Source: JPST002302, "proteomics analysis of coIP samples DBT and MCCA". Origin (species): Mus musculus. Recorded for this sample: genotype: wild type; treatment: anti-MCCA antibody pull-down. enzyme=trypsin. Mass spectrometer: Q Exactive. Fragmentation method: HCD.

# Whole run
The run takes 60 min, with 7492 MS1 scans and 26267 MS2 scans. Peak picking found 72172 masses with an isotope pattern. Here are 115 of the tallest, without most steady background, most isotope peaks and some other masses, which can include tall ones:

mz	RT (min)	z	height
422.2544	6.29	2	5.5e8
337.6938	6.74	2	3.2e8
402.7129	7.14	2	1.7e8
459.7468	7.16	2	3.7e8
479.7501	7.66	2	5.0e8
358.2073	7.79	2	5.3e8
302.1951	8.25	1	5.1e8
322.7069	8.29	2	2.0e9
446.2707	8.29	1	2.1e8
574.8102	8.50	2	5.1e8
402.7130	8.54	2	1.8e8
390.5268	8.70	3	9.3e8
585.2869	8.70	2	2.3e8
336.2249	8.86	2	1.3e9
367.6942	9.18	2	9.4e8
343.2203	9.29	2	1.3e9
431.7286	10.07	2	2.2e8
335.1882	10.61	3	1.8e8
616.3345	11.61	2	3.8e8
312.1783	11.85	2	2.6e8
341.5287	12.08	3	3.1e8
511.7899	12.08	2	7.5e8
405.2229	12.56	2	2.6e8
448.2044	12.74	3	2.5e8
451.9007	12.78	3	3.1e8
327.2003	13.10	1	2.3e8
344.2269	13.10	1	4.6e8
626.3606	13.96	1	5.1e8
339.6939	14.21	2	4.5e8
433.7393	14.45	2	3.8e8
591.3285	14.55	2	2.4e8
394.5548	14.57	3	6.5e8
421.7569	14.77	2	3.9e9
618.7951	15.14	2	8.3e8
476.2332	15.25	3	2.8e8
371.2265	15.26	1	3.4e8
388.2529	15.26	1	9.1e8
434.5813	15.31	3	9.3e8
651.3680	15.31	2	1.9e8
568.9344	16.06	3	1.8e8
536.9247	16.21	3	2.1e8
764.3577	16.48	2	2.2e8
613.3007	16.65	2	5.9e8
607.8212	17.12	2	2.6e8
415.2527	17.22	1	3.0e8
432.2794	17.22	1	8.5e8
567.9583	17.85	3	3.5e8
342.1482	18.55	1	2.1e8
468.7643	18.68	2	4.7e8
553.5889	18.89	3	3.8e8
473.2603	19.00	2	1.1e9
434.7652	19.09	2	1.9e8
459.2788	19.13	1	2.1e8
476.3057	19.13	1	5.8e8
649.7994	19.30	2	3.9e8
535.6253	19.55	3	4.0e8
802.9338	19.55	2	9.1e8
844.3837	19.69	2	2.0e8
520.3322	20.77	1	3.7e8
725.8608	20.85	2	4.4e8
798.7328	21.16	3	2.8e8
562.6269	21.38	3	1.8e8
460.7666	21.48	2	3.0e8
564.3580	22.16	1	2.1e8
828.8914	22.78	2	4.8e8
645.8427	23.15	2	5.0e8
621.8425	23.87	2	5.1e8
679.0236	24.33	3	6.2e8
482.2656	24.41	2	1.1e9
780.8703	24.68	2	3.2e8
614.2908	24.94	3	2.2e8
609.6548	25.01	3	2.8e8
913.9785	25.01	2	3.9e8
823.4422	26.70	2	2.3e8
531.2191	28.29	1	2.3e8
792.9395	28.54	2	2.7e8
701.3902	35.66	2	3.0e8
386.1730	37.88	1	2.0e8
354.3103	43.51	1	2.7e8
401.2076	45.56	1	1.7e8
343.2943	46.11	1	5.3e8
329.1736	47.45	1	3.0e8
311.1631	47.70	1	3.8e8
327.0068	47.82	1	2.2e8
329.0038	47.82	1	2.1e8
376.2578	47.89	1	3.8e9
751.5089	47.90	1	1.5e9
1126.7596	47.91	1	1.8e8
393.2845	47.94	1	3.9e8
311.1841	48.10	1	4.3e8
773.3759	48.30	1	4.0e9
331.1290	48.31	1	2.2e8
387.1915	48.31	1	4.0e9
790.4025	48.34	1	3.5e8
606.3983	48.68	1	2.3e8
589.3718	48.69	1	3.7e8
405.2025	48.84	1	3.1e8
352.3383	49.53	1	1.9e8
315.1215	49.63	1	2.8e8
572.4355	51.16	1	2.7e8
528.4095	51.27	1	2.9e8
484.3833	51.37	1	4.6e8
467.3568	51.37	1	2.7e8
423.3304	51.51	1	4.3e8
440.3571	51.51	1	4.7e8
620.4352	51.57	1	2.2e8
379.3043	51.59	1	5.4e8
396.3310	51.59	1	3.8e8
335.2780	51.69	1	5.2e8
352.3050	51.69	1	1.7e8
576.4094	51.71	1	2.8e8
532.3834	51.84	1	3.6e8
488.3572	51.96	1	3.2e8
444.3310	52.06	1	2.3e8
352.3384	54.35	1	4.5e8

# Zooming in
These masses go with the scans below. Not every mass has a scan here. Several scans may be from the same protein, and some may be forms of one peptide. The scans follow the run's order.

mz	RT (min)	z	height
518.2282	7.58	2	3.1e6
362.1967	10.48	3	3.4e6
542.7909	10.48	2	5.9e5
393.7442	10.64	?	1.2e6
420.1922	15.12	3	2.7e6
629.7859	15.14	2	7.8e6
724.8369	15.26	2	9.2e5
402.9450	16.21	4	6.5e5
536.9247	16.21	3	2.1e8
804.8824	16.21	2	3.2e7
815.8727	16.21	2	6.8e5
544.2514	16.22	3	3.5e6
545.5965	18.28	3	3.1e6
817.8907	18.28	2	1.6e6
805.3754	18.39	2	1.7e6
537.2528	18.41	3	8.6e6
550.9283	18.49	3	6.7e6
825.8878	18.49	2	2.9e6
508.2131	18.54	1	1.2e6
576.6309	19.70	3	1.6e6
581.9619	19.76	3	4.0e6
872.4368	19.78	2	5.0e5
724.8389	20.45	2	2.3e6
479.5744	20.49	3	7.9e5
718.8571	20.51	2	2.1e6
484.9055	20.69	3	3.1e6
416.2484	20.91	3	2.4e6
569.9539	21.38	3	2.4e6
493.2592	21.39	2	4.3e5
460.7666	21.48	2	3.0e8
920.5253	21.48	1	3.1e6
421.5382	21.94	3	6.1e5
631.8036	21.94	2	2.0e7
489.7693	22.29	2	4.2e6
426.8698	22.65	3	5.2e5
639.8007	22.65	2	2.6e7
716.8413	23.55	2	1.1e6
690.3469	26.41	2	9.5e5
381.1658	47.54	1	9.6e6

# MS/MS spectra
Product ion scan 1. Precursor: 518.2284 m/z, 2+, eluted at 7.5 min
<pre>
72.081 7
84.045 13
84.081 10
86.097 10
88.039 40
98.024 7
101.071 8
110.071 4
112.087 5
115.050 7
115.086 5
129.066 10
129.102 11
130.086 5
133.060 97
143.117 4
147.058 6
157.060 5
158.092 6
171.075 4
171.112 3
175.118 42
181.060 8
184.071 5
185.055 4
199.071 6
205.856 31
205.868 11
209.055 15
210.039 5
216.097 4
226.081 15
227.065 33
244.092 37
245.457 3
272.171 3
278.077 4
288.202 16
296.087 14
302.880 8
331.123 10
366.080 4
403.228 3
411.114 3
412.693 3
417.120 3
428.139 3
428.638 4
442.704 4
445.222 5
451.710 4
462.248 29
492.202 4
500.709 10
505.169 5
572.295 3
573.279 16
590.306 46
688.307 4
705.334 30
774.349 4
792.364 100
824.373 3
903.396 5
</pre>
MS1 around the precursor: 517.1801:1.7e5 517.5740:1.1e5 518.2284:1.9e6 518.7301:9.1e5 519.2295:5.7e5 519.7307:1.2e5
Interpreted peaks:
175.118  y1
288.202  y2
462.248  y3
590.306  y4
705.334  y5
792.364  y6
244.092  b2
331.123  b3
158.092  y1-NH3
445.222  y3-NH3
572.295  y4-H2O
573.279  y4-NH3
688.307  y5-NH3
774.349  y6-H2O
903.396  y7-NH3
451.710  y7-H2O 2+
226.081  b2-H2O
227.065  b2-NH3
428.139  b4-H2O
88.039  a1
216.097  a2
505.169  int SDQC[Propionamide]
84.045  immonium Q-NH3
86.097  immonium L/I
101.071  immonium Q
112.087  immonium R-NH3
Sequence: DQSDQC[Propionamide]LR (0.90)
Source protein: Methylcrotonoyl-CoA carboxylase subunit alpha, mitochondrial (Mccc1, Q99MR8)

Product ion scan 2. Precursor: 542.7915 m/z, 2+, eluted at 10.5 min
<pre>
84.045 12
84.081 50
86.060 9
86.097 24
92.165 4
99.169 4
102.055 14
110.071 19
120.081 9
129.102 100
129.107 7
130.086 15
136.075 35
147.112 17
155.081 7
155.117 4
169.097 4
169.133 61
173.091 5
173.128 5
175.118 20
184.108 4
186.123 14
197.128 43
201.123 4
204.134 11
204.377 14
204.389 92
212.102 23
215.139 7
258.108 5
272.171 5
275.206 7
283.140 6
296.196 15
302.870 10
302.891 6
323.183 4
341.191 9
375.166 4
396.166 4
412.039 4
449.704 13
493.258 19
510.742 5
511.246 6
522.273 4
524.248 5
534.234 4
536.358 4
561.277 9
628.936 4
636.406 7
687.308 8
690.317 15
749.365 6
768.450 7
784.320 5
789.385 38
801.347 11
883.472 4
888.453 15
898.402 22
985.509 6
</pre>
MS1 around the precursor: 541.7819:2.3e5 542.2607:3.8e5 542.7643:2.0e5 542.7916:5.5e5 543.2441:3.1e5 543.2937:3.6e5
Interpreted peaks:
147.112  y1
204.134  y2
341.191  y3
561.277  y5
690.317  y6
789.385  y7
888.453  y8
985.509  y9
493.258  y9 2+
197.128  b2
296.196  b3
129.102  y1-H2O
130.086  y1-NH3
186.123  y2-H2O
323.183  y3-H2O
169.133  a2
84.045  immonium E-H2O
84.081  immonium K-NH3
102.055  immonium E
110.071  immonium H
136.075  immonium Y
Sequence: VPVVEGYHGK (0.99)
Source protein: Methylcrotonoyl-CoA carboxylase subunit alpha, mitochondrial (Mccc1, Q99MR8)

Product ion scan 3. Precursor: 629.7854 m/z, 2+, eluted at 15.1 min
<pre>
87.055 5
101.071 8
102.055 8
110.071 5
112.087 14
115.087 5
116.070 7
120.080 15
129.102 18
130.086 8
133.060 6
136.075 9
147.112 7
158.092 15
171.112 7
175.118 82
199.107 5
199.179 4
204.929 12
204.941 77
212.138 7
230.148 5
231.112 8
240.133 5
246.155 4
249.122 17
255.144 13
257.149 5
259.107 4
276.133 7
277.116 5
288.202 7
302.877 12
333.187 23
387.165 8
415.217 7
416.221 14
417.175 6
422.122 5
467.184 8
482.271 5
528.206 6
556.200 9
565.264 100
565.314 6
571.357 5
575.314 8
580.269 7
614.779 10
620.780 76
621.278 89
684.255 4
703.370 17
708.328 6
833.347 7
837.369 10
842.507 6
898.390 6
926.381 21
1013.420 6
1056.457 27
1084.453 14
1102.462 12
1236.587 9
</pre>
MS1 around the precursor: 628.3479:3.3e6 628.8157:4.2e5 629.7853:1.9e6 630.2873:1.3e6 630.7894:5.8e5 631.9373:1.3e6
Interpreted peaks:
175.118  y1
246.155  y2
333.187  y3
575.314  y5
703.370  y6
565.264  y9 2+
277.116  b2
556.200  b4
684.255  b5
926.381  b7
1013.420  b8
1084.453  b9
158.092  y1-NH3
837.369  y7-NH3
259.107  b2-H2O
387.165  b3-H2O
102.055  a1
249.122  a2
528.206  a4
898.390  a7
1056.457  a9
620.780  parent-H2O 2+
621.278  parent-NH3 2+
276.133  int FQ
101.071  immonium Q
112.087  immonium R-NH3
120.080  immonium F
Sequence: EFQEQLESAR and a sodium ion in place of a proton (+21.982 Da), position not fixed by the fragments (0.90)
Source protein: Methylcrotonoyl-CoA carboxylase subunit alpha, mitochondrial (Mccc1, Q99MR8)

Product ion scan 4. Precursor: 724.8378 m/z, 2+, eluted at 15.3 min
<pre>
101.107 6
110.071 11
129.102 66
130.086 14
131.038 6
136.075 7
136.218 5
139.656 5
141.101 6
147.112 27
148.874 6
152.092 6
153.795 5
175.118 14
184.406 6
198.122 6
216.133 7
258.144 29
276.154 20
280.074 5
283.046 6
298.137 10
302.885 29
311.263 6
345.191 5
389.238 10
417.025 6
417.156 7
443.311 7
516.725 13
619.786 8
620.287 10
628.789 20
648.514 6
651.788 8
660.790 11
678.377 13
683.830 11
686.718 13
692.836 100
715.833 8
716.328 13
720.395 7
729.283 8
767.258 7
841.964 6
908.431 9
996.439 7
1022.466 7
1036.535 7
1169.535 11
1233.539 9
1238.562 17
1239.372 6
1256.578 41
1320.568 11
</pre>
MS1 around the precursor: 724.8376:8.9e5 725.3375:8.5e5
Interpreted peaks:
147.112  y1
276.154  y2
389.238  y3
720.395  y6
1233.539  y10
1320.568  y11
660.790  y11 2+
216.133  b2
729.283  b6
651.788  b11 2+
129.102  y1-H2O
130.086  y1-NH3
258.144  y2-H2O
908.431  y8-CH4SO
1169.535  y10-CH4SO
1256.578  y11-CH4SO
628.789  y11-CH4SO 2+
198.122  b2-H2O
345.191  b3-H2O
996.439  b9-CH4SO
1238.562  b11-CH4SO
101.107  a1
692.836  parent-CH4SO 2+
715.833  parent-H2O 2+
716.328  parent-NH3 2+
Sequence: KSFNDDAM[Oxidation]LIEK plus a sodium ion in place of a proton (+21.982 Da), site not determined (0.90)
Source protein: Methylcrotonoyl-CoA carboxylase subunit alpha, mitochondrial (Mccc1, Q99MR8)

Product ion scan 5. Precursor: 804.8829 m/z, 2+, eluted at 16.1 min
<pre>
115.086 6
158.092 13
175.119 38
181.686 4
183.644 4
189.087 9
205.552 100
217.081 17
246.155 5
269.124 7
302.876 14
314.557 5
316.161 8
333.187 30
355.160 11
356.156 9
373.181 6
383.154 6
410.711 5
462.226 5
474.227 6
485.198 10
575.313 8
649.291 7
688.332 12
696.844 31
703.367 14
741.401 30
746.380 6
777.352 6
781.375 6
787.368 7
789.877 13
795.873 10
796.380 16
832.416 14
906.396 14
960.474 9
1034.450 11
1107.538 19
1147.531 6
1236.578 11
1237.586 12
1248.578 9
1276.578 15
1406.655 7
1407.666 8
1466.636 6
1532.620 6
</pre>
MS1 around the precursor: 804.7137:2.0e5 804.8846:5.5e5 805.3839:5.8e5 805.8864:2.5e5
Against scan 3, this peptide measures about 350.19 Da heavier. Shared peaks include scan 3's y1, y2, y3, y5 and y6. Moved by the same mass: that scan's b4 to 906.396 (b7 here), b5 to 1034.450 (b8 here), b7 to 1276.578 (b10 here).
Interpreted peaks:
175.119  y1
246.155  y2
333.187  y3
462.226  y4
575.313  y5
703.367  y6
832.416  y7
960.474  y8
1107.538  y9
1236.578  y10
696.844  y11 2+
217.081  b2
373.181  b3
649.291  b5
777.352  b6
906.396  b7
1034.450  b8
1147.531  b9
1276.578  b10
158.092  y1-NH3
316.161  y3-NH3
688.332  y11-NH3 2+
356.156  b3-NH3
485.198  b4-NH3
189.087  a2
1248.578  a10
795.873  parent-H2O 2+
796.380  parent-H2O 2+ M+1
1237.586  y10 M+1
Sequence: SEREFQEQLESAR (0.99)
Source protein: Methylcrotonoyl-CoA carboxylase subunit alpha, mitochondrial (Mccc1, Q99MR8)

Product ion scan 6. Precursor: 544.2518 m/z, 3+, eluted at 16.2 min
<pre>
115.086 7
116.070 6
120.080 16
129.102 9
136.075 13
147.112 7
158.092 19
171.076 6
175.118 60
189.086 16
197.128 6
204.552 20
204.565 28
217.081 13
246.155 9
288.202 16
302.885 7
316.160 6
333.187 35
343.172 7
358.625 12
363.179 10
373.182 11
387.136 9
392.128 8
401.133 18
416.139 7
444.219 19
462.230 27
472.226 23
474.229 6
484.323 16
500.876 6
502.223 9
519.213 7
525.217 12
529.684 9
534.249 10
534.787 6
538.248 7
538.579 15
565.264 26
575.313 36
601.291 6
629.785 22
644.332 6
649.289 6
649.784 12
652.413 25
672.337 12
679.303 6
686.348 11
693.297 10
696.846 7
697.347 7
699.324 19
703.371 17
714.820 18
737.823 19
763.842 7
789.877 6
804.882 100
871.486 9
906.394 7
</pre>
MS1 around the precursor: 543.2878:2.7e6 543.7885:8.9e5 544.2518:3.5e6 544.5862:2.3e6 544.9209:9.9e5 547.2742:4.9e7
Relative to scan 5, this peptide measures about 21.98 Da heavier. Recurring here: scan 5's b3, b5, y1, y2, y3, y4, y5 and y6.
Interpreted peaks:
175.118  y1
246.155  y2
333.187  y3
462.230  y4
575.313  y5
703.371  y6
565.264  y9 2+
629.785  y10 2+
472.226  y11 3+
217.081  b2
373.182  b3
502.223  b4
649.289  b5
649.784  b10 2+
693.297  b11 2+
158.092  y1-NH3
316.160  y3-NH3
444.219  y4-H2O
686.348  y6-NH3
699.324  y11-NH3 2+
763.842  y12-NH3 2+
189.086  a2
474.229  a4
538.248  parent-H2O 3+
538.579  parent-NH3 3+
120.080  immonium F
Sequence: SEREFQEQLESAR + a sodium ion in place of a proton (+21.982 Da) (site open) (0.90)
Source protein: Methylcrotonoyl-CoA carboxylase subunit alpha, mitochondrial (Mccc1, Q99MR8)

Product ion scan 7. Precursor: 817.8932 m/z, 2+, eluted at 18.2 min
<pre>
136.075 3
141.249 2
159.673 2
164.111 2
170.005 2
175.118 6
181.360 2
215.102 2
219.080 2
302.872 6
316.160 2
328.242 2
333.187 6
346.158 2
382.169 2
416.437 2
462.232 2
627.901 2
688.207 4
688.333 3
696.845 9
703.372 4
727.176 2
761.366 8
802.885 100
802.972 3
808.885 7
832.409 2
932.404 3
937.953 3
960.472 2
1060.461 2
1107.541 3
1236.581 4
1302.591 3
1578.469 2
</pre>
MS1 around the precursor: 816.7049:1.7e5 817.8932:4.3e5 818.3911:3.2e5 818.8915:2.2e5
Compared with scan 5, this peptide measures about 26.02 Da heavier. The peaks in common include scan 5's y3, y4, y6, y7, y8, y9, y10 and y11 2+. Moved by the same mass: scan 5's b7 to 932.404, b8 to 1060.461, b10 to 1302.591.
Interpreted peaks:
175.118  y1
333.187  y3
462.232  y4
703.372  y6
832.409  y7
960.472  y8
1107.541  y9
1236.581  y10
696.845  y11 2+
761.366  y12 2+
932.404  b7
1060.461  b8
1302.591  b10
316.160  y3-NH3
688.333  y11-NH3 2+
382.169  b3-NH3
215.102  a2
808.885  parent-H2O 2+
Sequence: [Delta:H(2)C(2)]-SEREFQEQLESAR (0.85); none of these (0.15)
Source protein: Methylcrotonoyl-CoA carboxylase subunit alpha, mitochondrial (Mccc1, Q99MR8)

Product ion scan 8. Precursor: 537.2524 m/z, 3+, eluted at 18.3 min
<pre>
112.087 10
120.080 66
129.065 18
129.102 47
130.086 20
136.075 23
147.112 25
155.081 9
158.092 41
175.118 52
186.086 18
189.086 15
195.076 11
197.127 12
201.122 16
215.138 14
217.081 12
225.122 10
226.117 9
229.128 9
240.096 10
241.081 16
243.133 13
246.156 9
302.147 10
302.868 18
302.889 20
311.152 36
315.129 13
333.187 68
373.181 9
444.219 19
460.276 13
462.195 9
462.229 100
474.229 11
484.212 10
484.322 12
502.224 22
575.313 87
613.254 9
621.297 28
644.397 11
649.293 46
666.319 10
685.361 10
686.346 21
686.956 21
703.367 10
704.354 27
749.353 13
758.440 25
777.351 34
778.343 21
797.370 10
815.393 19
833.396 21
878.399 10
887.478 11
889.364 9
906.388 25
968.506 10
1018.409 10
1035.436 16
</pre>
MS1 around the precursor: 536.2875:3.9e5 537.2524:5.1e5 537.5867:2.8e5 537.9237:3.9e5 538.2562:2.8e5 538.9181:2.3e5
Against scan 5, the neutral mass is about 0.98 Da heavier. Shared peaks include that scan's b5, b6, b7, y1, y2, y3, y4 and y5. Moved by the same mass: scan 5's b8 to 1035.436, y6 to 704.354, y7 to 833.396.
Interpreted peaks:
175.118  y1
246.156  y2
333.187  y3
462.229  y4
575.313  y5
704.354  y6
833.396  y7
217.081  b2
373.181  b3
502.224  b4
649.293  b5
777.351  b6
906.388  b7
1035.436  b8
158.092  y1-NH3
229.128  y2-NH3
444.219  y4-H2O
686.346  y6-H2O
815.393  y7-H2O
484.212  b4-H2O
889.364  b7-NH3
1018.409  b8-NH3
189.086  a2
474.229  a4
621.297  a5
749.353  a6
878.399  a7
215.138  int Q[Deamidated]L-CO
243.133  int Q[Deamidated]L
112.087  immonium R-NH3
120.080  immonium F
Sequence: SEREFQEQ[Deamidated]LESAR (0.98)
Source protein: Methylcrotonoyl-CoA carboxylase subunit alpha, mitochondrial (Mccc1, Q99MR8)

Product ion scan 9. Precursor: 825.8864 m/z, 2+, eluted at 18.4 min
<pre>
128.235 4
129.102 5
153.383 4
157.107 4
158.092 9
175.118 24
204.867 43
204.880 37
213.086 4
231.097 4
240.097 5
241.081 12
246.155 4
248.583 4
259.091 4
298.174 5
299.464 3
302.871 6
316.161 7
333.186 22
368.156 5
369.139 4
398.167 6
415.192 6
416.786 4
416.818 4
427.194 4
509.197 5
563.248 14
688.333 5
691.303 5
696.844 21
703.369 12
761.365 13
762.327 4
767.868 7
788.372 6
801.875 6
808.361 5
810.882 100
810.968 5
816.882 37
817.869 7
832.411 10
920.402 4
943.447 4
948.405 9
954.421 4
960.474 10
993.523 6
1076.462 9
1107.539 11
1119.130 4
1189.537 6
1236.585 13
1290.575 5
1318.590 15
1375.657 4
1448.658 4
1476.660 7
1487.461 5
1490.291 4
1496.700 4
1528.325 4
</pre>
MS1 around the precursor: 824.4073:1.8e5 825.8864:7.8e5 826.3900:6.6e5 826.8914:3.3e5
Relative to scan 5, this peptide measures about 42.01 Da heavier. Shared peaks include that scan's y2, y3, y6, y7, y8, y9, y10 and y11 2+. Moved by the same mass: scan 5's b2 to 259.091, b3 to 415.192, b5 to 691.303, b7 to 948.405, b8 to 1076.462.
Interpreted peaks:
175.118  y1
246.155  y2
333.186  y3
703.369  y6
832.411  y7
960.474  y8
1107.539  y9
1236.585  y10
696.844  y11 2+
761.365  y12 2+
259.091  b2
415.192  b3
691.303  b5
948.405  b7
1076.462  b8
1189.537  b9
1318.590  b10
1476.660  b12
157.107  y1-H2O
158.092  y1-NH3
316.161  y3-NH3
943.447  y8-NH3
1375.657  y11-NH3
688.333  y11-NH3 2+
241.081  b2-H2O
398.167  b3-NH3
231.097  a2
920.402  a7
1448.658  a12
816.882  parent-H2O 2+
Sequence: [Acetyl]-SEREFQEQLESAR (0.85); none of these (0.15)
Source protein: Methylcrotonoyl-CoA carboxylase subunit alpha, mitochondrial (Mccc1, Q99MR8)

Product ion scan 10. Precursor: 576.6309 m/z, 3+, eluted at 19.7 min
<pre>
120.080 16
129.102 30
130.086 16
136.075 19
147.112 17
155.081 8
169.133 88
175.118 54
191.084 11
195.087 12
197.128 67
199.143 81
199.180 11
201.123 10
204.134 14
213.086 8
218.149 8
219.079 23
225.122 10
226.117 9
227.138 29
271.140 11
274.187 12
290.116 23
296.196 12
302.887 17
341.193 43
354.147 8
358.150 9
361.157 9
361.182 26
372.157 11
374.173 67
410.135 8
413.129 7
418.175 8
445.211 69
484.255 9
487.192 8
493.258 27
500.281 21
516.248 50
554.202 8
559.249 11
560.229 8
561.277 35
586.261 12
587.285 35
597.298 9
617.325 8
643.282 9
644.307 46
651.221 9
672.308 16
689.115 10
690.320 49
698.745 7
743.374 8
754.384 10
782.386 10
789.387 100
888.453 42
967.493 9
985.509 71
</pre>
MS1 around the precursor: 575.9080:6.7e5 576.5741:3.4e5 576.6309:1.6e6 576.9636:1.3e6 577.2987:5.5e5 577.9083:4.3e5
Compared with scan 2, this peptide measures about 643.30 Da heavier. Recurring here: scan 2's y2, y3, y5, y6, y7, y8, y9 and y9 2+.
Interpreted peaks:
147.112  y1
204.134  y2
341.193  y3
561.277  y5
690.320  y6
789.387  y7
888.453  y8
985.509  y9
493.258  y9 2+
374.173  b3
445.211  b4
516.248  b5
587.285  b6
644.307  b7
743.374  b8
129.102  y1-H2O
130.086  y1-NH3
672.308  y6-H2O
967.493  y9-H2O
484.255  y9-H2O 2+
225.122  b2-H2O
782.386  b16-H2O 2+
169.133  int VP-CO
195.087  int HG
197.128  int VP
199.143  int VV
271.140  int AAAG
296.196  int VPV
358.150  int GYH
487.192  int EGYH
136.075  immonium Y
Sequence: [Acetyl]-SIMAAAGVPVVEGYHGK (0.90)
Source protein: Methylcrotonoyl-CoA carboxylase subunit alpha, mitochondrial (Mccc1, Q99MR8)

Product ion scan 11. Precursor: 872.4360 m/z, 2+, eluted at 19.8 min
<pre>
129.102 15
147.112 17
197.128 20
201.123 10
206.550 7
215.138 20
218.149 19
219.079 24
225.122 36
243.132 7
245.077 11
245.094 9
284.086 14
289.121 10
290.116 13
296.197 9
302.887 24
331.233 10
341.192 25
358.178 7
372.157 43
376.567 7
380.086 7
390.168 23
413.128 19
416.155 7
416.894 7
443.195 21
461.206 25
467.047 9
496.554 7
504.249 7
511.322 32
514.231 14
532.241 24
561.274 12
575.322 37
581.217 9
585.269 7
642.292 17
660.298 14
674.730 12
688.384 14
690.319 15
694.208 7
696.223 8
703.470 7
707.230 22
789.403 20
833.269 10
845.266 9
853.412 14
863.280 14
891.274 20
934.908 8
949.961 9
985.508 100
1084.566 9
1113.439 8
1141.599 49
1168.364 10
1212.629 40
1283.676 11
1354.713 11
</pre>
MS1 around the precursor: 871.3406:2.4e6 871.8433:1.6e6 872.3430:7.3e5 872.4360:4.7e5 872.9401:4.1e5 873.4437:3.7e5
Against scan 10, the neutral mass is about 15.99 Da heavier. Recurring here: scan 10's y1, y3, y5, y6 and y9. Shifted by that mass: scan 10's b3 to 390.168, b4 to 461.206, b5 to 532.241, b7 to 660.298.
Interpreted peaks:
147.112  y1
341.192  y3
504.249  y4
561.274  y5
690.319  y6
985.508  y9
1084.566  y10
1141.599  y11
1212.629  y12
1283.676  y13
1354.713  y14
243.132  b2
390.168  b3
461.206  b4
532.241  b5
660.298  b7
129.102  y1-H2O
225.122  b2-H2O
372.157  b3-H2O
443.195  b4-H2O
514.231  b5-H2O
585.269  b6-H2O
642.292  b7-H2O
215.138  a2
197.128  int VP
219.079  int M[Oxidation]A
290.116  int M[Oxidation]AA
296.197  int VPV
Sequence: [Acetyl]-SIM[Oxidation]AAAGVPVVEGYHGK (0.85); none of these (0.15)
Source protein: Methylcrotonoyl-CoA carboxylase subunit alpha, mitochondrial (Mccc1, Q99MR8)

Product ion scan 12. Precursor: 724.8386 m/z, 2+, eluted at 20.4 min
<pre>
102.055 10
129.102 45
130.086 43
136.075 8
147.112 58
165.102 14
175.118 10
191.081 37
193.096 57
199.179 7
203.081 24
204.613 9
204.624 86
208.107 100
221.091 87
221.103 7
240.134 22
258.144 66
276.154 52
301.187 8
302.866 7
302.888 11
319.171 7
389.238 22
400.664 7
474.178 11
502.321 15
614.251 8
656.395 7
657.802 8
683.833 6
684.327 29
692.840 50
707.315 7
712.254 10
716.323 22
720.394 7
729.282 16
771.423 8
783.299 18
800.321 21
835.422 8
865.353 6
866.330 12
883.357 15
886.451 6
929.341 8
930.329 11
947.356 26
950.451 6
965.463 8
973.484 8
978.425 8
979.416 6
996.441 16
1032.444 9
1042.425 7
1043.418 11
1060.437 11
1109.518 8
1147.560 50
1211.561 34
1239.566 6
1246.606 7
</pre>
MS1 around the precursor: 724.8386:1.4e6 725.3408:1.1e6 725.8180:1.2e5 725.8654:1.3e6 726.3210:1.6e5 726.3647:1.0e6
Interpreted peaks: no ion series assigned
Sequence: unidentified

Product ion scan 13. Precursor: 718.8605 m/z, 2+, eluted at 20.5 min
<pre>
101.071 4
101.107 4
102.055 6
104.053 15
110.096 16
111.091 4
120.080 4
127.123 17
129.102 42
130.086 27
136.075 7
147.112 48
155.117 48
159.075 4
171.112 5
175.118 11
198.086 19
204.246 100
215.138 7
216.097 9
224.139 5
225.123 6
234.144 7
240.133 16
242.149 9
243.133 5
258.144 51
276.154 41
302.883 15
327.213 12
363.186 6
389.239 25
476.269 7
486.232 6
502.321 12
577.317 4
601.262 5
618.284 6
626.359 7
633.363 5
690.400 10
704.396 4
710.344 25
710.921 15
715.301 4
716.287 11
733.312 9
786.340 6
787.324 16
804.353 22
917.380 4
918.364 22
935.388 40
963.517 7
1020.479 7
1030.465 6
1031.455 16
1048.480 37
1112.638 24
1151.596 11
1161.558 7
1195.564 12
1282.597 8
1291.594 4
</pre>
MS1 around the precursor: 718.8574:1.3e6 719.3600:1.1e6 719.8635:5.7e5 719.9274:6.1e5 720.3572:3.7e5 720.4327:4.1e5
Compared with scan 4, the neutral mass is about 11.95 Da lighter. Recurring here: scan 4's y1, y2 and y3.
Interpreted peaks:
147.112  y1
276.154  y2
389.239  y3
502.321  y4
633.363  y5
704.396  y6
1195.564  y10
1282.597  y11
155.117  b1
242.149  b2
618.284  b5
733.312  b6
804.353  b7
935.388  b8
1048.480  b9
1161.558  b10
129.102  y1-H2O
130.086  y1-NH3
258.144  y2-H2O
224.139  b2-H2O
225.123  b2-NH3
486.232  b4-NH3
601.262  b5-NH3
715.301  b6-H2O
716.287  b6-NH3
786.340  b7-H2O
787.324  b7-NH3
917.380  b8-H2O
918.364  b8-NH3
1030.465  b9-H2O
1031.455  b9-NH3
127.123  a1
1020.479  a9
710.344  parent-NH3 2+
215.138  int IE-CO
243.133  int IE
101.107  immonium K
102.055  immonium E
104.053  immonium M
120.080  immonium F
Sequence: [Delta:H(2)C(2)]-KSFNDDAMLIEK (0.90)
Source protein: Methylcrotonoyl-CoA carboxylase subunit alpha, mitochondrial (Mccc1, Q99MR8)

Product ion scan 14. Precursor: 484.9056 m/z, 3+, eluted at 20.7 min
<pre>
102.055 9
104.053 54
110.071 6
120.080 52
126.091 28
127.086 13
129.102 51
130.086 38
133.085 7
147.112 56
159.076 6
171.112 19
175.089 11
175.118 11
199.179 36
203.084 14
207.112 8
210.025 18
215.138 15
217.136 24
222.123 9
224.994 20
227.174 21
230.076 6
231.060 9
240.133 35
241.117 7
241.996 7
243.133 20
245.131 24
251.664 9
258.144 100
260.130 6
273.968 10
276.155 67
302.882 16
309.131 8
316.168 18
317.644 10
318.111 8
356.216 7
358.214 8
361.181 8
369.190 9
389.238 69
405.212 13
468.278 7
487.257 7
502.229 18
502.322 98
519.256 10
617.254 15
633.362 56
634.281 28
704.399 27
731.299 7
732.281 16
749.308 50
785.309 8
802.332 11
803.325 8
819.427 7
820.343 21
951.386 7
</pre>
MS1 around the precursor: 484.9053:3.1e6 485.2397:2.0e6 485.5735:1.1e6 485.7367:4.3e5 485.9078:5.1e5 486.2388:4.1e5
Compared with scan 13, this peptide measures about 15.99 Da heavier. Recurring here: that scan's y1, y2, y3, y4, y5 and y6. Moved by the same mass: that scan's b1 to 171.112, b2 to 258.144, b5 to 634.281, b6 to 749.308, b7 to 820.343.
Interpreted peaks:
147.112  y1
276.155  y2
389.238  y3
502.322  y4
251.664  y4 2+
633.362  y5
704.399  y6
819.427  y7
171.112  b1
258.144  b2
405.212  b3
519.256  b4
260.130  b4 2+
634.281  b5
317.644  b5 2+
749.308  b6
820.343  b7
951.386  b8
129.102  y1-H2O
130.086  y1-NH3
240.133  b2-H2O
241.117  b2-NH3
502.229  b4-NH3
617.254  b5-NH3
309.131  b5-NH3 2+
731.299  b6-H2O
732.281  b6-NH3
802.332  b7-H2O
803.325  b7-NH3
175.089  int AM-CO
199.179  int LI-CO
203.084  int AM
215.138  int IE-CO
217.136  int ML-CO
227.174  int LI
230.076  int ND
231.060  int DD
243.133  int IE
245.131  int ML
316.168  int AML
318.111  int DAM
356.216  int LIE
358.214  int MLI
487.257  int MLIE
102.055  immonium E
104.053  immonium M
120.080  immonium F
Sequence: [Acetyl]-KSFNDDAMLIEK (0.90)
Source protein: Methylcrotonoyl-CoA carboxylase subunit alpha, mitochondrial (Mccc1, Q99MR8)

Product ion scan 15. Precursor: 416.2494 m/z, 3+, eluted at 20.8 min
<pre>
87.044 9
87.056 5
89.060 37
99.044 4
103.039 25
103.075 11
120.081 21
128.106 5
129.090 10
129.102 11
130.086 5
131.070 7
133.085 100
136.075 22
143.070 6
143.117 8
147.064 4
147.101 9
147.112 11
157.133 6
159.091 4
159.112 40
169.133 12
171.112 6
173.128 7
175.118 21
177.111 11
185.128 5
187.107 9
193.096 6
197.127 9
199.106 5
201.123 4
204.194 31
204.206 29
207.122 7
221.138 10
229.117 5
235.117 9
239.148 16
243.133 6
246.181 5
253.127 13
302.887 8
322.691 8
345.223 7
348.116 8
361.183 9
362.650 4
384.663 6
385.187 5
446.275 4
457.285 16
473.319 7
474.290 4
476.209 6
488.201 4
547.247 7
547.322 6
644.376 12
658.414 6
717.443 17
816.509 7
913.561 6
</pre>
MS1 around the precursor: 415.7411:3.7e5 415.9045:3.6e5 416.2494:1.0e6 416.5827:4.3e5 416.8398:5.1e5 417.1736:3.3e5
Interpreted peaks:
175.118  y1
345.223  y3
473.319  y4
717.443  y6
816.509  y7
913.561  y8
457.285  y8 2+
171.112  b2
143.117  a2
136.075  immonium Y
Sequence: IGYPVMIKAVR (0.99)
Source protein: Methylcrotonoyl-CoA carboxylase subunit alpha, mitochondrial (Mccc1, Q99MR8)

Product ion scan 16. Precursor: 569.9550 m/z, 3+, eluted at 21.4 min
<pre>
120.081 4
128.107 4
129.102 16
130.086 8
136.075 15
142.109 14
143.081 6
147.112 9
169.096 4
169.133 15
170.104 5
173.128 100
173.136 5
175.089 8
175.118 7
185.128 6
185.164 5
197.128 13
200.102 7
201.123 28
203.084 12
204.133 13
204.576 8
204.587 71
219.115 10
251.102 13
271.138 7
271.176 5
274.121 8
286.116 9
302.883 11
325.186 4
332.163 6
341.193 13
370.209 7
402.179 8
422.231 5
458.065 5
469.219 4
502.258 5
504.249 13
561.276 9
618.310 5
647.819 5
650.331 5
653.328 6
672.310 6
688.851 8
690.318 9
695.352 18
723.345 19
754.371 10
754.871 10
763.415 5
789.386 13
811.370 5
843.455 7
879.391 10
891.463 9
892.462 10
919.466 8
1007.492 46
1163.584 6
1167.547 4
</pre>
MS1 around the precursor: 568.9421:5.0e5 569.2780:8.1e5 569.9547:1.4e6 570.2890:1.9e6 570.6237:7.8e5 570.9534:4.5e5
Interpreted peaks: no ion series assigned
Sequence: unassigned

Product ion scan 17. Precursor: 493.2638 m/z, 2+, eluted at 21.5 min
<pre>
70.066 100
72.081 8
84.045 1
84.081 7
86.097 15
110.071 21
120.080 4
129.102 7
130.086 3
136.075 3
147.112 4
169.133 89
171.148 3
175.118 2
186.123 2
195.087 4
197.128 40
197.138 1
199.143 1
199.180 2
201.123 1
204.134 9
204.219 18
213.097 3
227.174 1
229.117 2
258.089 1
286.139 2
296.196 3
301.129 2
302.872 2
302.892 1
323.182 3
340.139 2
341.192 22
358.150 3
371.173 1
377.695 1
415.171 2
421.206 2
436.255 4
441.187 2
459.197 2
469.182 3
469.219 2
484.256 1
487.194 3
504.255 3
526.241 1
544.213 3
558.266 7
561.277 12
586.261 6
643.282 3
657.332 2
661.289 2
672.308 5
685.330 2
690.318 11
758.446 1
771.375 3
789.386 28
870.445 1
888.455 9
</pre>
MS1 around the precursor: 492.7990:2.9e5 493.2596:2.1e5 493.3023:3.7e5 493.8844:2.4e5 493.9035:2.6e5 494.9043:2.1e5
Relative to scan 2, the neutral mass is about 99.06 Da lighter. The peaks in common include that scan's y1, y2, y3, y5, y6, y7 and y8.
Interpreted peaks:
147.112  y1
204.134  y2
341.192  y3
504.255  y4
561.277  y5
690.318  y6
789.386  y7
888.455  y8
197.128  b2
296.196  b3
129.102  y1-H2O
130.086  y1-NH3
186.123  y2-H2O
323.182  y3-H2O
672.308  y6-H2O
771.375  y7-H2O
870.445  y8-H2O
169.133  a2
484.256  parent-H2O 2+
171.148  int VV-CO
195.087  int HG
199.143  int VV
201.123  int VE-CO
229.117  int VE
286.139  int VEG
301.129  int YH
358.150  int GYH
415.171  int GYHG
487.194  int EGYH
70.066  immonium P
72.081  immonium V
84.045  immonium E-H2O
84.081  immonium K-NH3
110.071  immonium H
136.075  immonium Y
Sequence: PVVEGYHGK (0.90)
Source protein: Methylcrotonoyl-CoA carboxylase subunit alpha, mitochondrial (Mccc1, Q99MR8)

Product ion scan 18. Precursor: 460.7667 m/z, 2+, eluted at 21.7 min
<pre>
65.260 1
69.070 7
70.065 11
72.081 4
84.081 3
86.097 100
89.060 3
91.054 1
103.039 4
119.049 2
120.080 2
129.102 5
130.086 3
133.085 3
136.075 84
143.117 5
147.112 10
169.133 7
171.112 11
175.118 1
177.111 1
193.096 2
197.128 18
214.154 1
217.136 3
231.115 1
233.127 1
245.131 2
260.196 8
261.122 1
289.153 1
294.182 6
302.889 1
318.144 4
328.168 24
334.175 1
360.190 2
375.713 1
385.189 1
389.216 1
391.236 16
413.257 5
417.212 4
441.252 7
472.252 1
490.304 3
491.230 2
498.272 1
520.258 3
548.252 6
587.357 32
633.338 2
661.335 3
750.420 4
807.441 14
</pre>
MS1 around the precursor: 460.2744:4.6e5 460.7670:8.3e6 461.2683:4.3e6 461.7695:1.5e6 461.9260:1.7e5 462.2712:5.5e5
Compared with scan 15, the neutral mass is about 326.21 Da lighter. Shared peaks include that scan's b2. Shifted by that mass, divided by the ion's charge: scan 15's y4 to 147.112 (y1 here), y6 to 391.236 (y3 here), y7 to 490.304 (y4 here), y8 to 587.357 (y5 here), y8 2+ to 294.182 (y5 2+ here).
Interpreted peaks:
147.112  y1
260.196  y2
391.236  y3
490.304  y4
587.357  y5
294.182  y5 2+
750.420  y6
375.713  y6 2+
807.441  y7
171.112  b2
334.175  b3
661.335  b6
129.102  y1-H2O
130.086  y1-NH3
143.117  a2
633.338  a6
169.133  int PV-CO
197.128  int PV
217.136  int MI-CO
231.115  int VM
233.127  int YP-CO
245.131  int MI
261.122  int YP
318.144  int GYP
328.168  int PVM
360.190  int YPV
417.212  int GYPV
441.252  int PVMI
491.230  int YPVM
70.065  immonium P
72.081  immonium V
84.081  immonium K-NH3
86.097  immonium L/I
136.075  immonium Y
Sequence: IGYPVMIK (0.99)
Source protein: Methylcrotonoyl-CoA carboxylase subunit alpha, mitochondrial (Mccc1, Q99MR8) (or a close relative)

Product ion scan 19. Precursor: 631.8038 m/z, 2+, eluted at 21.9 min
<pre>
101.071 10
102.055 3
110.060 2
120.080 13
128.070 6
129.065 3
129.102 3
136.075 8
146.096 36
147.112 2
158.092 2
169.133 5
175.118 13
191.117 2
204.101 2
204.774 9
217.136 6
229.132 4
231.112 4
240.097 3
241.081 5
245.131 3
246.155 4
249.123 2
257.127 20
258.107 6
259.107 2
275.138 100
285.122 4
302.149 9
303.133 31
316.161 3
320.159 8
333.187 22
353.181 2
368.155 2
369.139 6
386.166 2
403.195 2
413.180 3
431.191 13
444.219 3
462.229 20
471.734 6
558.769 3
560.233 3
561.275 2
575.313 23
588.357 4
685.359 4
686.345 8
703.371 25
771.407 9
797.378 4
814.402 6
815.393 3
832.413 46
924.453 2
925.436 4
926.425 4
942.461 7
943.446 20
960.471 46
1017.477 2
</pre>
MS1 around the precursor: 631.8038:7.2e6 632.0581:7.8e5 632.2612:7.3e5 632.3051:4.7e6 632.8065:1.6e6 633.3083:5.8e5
Compared with scan 7, this peptide measures about 372.18 Da lighter. Recurring here: scan 7's y1, y3, y4, y6, y7 and y8. Shifted by that mass: scan 7's b7 to 560.233 (b4 here).
Interpreted peaks:
175.118  y1
246.155  y2
333.187  y3
462.229  y4
575.313  y5
703.371  y6
832.413  y7
960.471  y8
303.133  b2
431.191  b3
560.233  b4
158.092  y1-NH3
316.161  y3-NH3
444.219  y4-H2O
685.359  y6-H2O
686.345  y6-NH3
814.402  y7-H2O
815.393  y7-NH3
942.461  y8-H2O
943.446  y8-NH3
471.734  y8-H2O 2+
285.122  b2-H2O
413.180  b3-H2O
128.070  a1
275.138  a2
403.195  a3
240.097  int QE-H2O
258.107  int QE
368.155  int QEQ-H2O
386.166  int QEQ
101.071  immonium Q
102.055  immonium E
120.080  immonium F
Sequence: [Delta:H(2)C(2)]-EFQEQLESAR (0.85); none of these (0.15)
Source protein: Methylcrotonoyl-CoA carboxylase subunit alpha, mitochondrial (Mccc1, Q99MR8)

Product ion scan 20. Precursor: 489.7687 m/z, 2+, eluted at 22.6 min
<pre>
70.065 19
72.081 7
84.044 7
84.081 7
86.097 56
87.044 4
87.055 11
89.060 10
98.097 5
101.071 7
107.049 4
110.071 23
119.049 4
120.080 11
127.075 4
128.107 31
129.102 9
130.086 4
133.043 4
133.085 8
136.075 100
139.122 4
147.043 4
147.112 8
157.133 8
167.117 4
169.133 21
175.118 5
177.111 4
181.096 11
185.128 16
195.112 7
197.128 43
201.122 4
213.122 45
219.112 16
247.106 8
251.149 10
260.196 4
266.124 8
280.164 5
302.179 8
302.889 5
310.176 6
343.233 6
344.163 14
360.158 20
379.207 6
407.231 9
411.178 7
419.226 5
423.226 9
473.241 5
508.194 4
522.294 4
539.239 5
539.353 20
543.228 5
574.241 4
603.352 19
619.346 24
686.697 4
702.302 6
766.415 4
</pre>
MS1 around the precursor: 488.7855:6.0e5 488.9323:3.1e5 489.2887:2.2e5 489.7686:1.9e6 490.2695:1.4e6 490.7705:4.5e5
Interpreted peaks:
147.112  y1
260.196  y2
407.231  y3
603.352  y5
302.179  y5 2+
766.415  y6
213.122  b2
473.241  b4
129.102  y1-H2O
130.086  y1-NH3
343.233  y3-CH4SO
539.353  y5-CH4SO
195.112  b2-H2O
128.107  a1
185.128  a2
169.133  int PV-CO
197.128  int PV
344.163  int PVM[Oxidation]
70.065  immonium P
72.081  immonium V
84.081  immonium K-NH3
86.097  immonium L/I
136.075  immonium Y
Sequence: [Acetyl]-IGYPVM[Oxidation]IK (0.80); none of these (0.20)
Source protein: Methylcrotonoyl-CoA carboxylase subunit alpha, mitochondrial (Mccc1, Q99MR8) (or a close relative), if the peptide is right

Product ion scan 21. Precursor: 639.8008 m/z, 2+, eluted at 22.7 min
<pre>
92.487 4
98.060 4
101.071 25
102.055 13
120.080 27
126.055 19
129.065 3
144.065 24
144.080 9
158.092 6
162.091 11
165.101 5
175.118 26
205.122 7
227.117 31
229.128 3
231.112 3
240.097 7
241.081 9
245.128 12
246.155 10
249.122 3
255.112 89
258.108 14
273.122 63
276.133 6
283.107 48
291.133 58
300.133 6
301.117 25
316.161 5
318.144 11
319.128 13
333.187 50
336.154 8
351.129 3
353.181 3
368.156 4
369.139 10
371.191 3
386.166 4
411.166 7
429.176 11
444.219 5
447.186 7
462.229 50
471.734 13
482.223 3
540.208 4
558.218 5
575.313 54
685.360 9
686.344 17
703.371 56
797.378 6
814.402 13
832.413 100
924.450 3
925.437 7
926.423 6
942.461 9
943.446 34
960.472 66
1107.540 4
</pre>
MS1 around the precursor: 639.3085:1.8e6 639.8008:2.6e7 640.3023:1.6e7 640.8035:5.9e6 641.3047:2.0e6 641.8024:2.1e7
Compared with scan 9, this peptide measures about 372.17 Da lighter. Recurring here: scan 9's y1, y2, y3, y6, y7, y8 and y9. Shifted by that mass: that scan's b5 to 319.128 (b2 here).
Interpreted peaks:
175.118  y1
246.155  y2
333.187  y3
462.229  y4
575.313  y5
703.371  y6
832.413  y7
960.472  y8
1107.540  y9
319.128  b2
447.186  b3
158.092  y1-NH3
229.128  y2-NH3
316.161  y3-NH3
444.219  y4-H2O
685.360  y6-H2O
686.344  y6-NH3
814.402  y7-H2O
942.461  y8-H2O
943.446  y8-NH3
471.734  y8-H2O 2+
301.117  b2-H2O
429.176  b3-H2O
558.218  b4-H2O
144.065  a1
291.133  a2
240.097  int QE-H2O
258.108  int QE
276.133  int FQ
353.181  int EQL-H2O
368.156  int QEQ-H2O
371.191  int EQL
386.166  int QEQ
101.071  immonium Q
102.055  immonium E
120.080  immonium F
Sequence: [Acetyl]-EFQEQLESAR (0.85); none of these (0.15)
Source protein: Methylcrotonoyl-CoA carboxylase subunit alpha, mitochondrial (Mccc1, Q99MR8)

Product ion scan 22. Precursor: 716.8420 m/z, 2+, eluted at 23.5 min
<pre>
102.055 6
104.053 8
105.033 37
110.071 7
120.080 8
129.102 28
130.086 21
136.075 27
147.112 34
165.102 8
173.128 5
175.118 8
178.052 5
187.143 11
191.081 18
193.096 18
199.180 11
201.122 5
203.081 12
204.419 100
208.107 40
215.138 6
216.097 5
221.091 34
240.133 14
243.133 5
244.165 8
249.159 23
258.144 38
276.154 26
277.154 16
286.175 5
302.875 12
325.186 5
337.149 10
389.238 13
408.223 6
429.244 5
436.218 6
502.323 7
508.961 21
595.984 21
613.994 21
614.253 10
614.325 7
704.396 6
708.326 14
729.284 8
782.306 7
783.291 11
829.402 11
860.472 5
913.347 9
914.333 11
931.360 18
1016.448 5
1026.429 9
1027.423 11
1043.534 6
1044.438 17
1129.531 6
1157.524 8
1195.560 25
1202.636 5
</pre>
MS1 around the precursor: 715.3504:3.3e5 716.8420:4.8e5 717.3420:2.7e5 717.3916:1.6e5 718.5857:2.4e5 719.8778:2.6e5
Compared with scan 4, this peptide measures about 15.99 Da lighter. Recurring here: that scan's b6, y1, y2 and y3. Moved by the same mass: scan 4's y6 to 704.396.
Interpreted peaks:
147.112  y1
276.154  y2
389.238  y3
502.323  y4
704.396  y6
614.253  b5
729.284  b6
931.360  b8
1044.438  b9
1157.524  b10
129.102  y1-H2O
130.086  y1-NH3
258.144  y2-H2O
782.306  b7-H2O
783.291  b7-NH3
913.347  b8-H2O
914.333  b8-NH3
1026.429  b9-H2O
1016.448  a9
1129.531  a10
708.326  parent-NH3 2+
102.055  immonium E
104.053  immonium M
120.080  immonium F
Sequence: KSFNDDAMLIEK, carrying a sodium ion in place of a proton (+21.982 Da) at an undetermined site (0.90)
Source protein: Methylcrotonoyl-CoA carboxylase subunit alpha, mitochondrial (Mccc1, Q99MR8)

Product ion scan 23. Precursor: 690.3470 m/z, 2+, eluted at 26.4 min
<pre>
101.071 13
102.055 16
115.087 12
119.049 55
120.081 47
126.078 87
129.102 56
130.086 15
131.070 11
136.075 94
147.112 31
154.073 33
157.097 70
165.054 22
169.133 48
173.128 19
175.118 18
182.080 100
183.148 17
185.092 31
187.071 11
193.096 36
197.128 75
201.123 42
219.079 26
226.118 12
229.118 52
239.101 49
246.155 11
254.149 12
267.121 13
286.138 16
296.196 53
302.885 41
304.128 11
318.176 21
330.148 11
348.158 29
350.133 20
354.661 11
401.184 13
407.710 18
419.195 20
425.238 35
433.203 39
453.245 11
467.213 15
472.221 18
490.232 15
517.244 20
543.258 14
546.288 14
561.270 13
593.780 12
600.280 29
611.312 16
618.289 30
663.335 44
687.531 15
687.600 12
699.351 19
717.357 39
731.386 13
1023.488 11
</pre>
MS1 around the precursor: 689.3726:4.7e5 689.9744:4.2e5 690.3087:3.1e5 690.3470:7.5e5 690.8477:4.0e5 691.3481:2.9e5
Interpreted peaks:
182.080  y1
239.101  y2
467.213  y4
663.335  y6
201.123  b2
348.158  b3
419.195  b4
490.232  b5
561.270  b6
618.289  b7
717.357  b8
350.133  y3-H2O
330.148  b3-H2O
401.184  b4-H2O
472.221  b5-H2O
543.258  b6-H2O
600.280  b7-H2O
699.351  b8-H2O
173.128  a2
254.149  int GVP
286.138  int VEG
296.196  int VPV
425.238  int PVVE
102.055  immonium E
136.075  immonium Y
Sequence: SIM[Oxidation]AAAGVPVVEGY (0.99)
Source protein: Methylcrotonoyl-CoA carboxylase subunit alpha, mitochondrial (Mccc1, Q99MR8)

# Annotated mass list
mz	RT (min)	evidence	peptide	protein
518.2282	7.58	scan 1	DQSDQC[Propionamide]LR	Mccc1
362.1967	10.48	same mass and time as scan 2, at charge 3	VPVVEGYHGK	Mccc1
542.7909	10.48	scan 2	VPVVEGYHGK	Mccc1
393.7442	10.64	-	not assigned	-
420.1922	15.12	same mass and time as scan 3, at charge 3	EFQEQLESAR, carrying a sodium ion in place of a proton (+21.982 Da) at an undetermined site	Mccc1
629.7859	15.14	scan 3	EFQEQLESAR and a sodium ion in place of a proton (+21.982 Da), position not fixed by the fragments	Mccc1
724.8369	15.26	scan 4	KSFNDDAM[Oxidation]LIEK plus a sodium ion in place of a proton (+21.982 Da), site not determined	Mccc1
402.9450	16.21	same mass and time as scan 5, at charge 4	SEREFQEQLESAR	Mccc1
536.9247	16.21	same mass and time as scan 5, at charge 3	SEREFQEQLESAR	Mccc1
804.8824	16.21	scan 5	SEREFQEQLESAR	Mccc1
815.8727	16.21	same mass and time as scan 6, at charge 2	SEREFQEQLESAR plus a sodium ion in place of a proton (+21.982 Da), site not determined	Mccc1
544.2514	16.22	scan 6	SEREFQEQLESAR with a sodium ion in place of a proton (+21.982 Da); the site is not settled	Mccc1
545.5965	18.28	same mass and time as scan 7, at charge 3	[Delta:H(2)C(2)]-SEREFQEQLESAR	Mccc1
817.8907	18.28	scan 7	[Delta:H(2)C(2)]-SEREFQEQLESAR	Mccc1
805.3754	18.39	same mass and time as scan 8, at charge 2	SEREFQEQ[Deamidated]LESAR	Mccc1
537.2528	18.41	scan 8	SEREFQEQ[Deamidated]LESAR	Mccc1
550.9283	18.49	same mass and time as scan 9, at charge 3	[Acetyl]-SEREFQEQLESAR	Mccc1
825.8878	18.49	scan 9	[Acetyl]-SEREFQEQLESAR	Mccc1
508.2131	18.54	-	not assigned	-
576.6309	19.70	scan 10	[Acetyl]-SIMAAAGVPVVEGYHGK	Mccc1
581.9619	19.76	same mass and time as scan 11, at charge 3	[Acetyl]-SIM[Oxidation]AAAGVPVVEGYHGK	Mccc1
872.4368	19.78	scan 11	[Acetyl]-SIM[Oxidation]AAAGVPVVEGYHGK	Mccc1
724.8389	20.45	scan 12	not assigned	-
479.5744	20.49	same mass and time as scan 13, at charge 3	[Delta:H(2)C(2)]-KSFNDDAMLIEK	Mccc1
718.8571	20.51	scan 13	[Delta:H(2)C(2)]-KSFNDDAMLIEK	Mccc1
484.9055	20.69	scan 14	[Acetyl]-KSFNDDAMLIEK	Mccc1
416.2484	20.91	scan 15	IGYPVMIKAVR	Mccc1
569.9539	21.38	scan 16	not assigned	-
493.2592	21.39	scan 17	PVVEGYHGK	Mccc1
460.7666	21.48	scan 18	IGYPVMIK	Mccc1 (or a close relative)
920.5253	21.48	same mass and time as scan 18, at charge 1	IGYPVMIK	Mccc1 (or a close relative)
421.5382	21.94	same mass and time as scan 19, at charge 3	[Delta:H(2)C(2)]-EFQEQLESAR	Mccc1
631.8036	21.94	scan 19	[Delta:H(2)C(2)]-EFQEQLESAR	Mccc1
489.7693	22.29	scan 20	[Acetyl]-IGYPVM[Oxidation]IK (uncertain)	Mccc1 (or a close relative), if the peptide is right
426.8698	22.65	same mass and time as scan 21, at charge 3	[Acetyl]-EFQEQLESAR	Mccc1
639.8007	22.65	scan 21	[Acetyl]-EFQEQLESAR	Mccc1
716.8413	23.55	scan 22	KSFNDDAMLIEK + a sodium ion in place of a proton (+21.982 Da) (site open)	Mccc1
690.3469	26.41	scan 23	SIM[Oxidation]AAAGVPVVEGY	Mccc1
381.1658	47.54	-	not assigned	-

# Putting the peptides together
- Scans 1, 2, 3, 4, 5, 6, 7, 8, 9, 10, 11, 13, 14, 15, 17, 18, 19, 21, 22 and 23: 10 peptides of Methylcrotonoyl-CoA carboxylase subunit alpha, mitochondrial (Mccc1, Q99MR8). These scans cover residues 164-188, 194-204, 216-228 and 233-244 of its 717 residues. 1 of the peptides could also come from a close relative. Scan 20 may belong here too.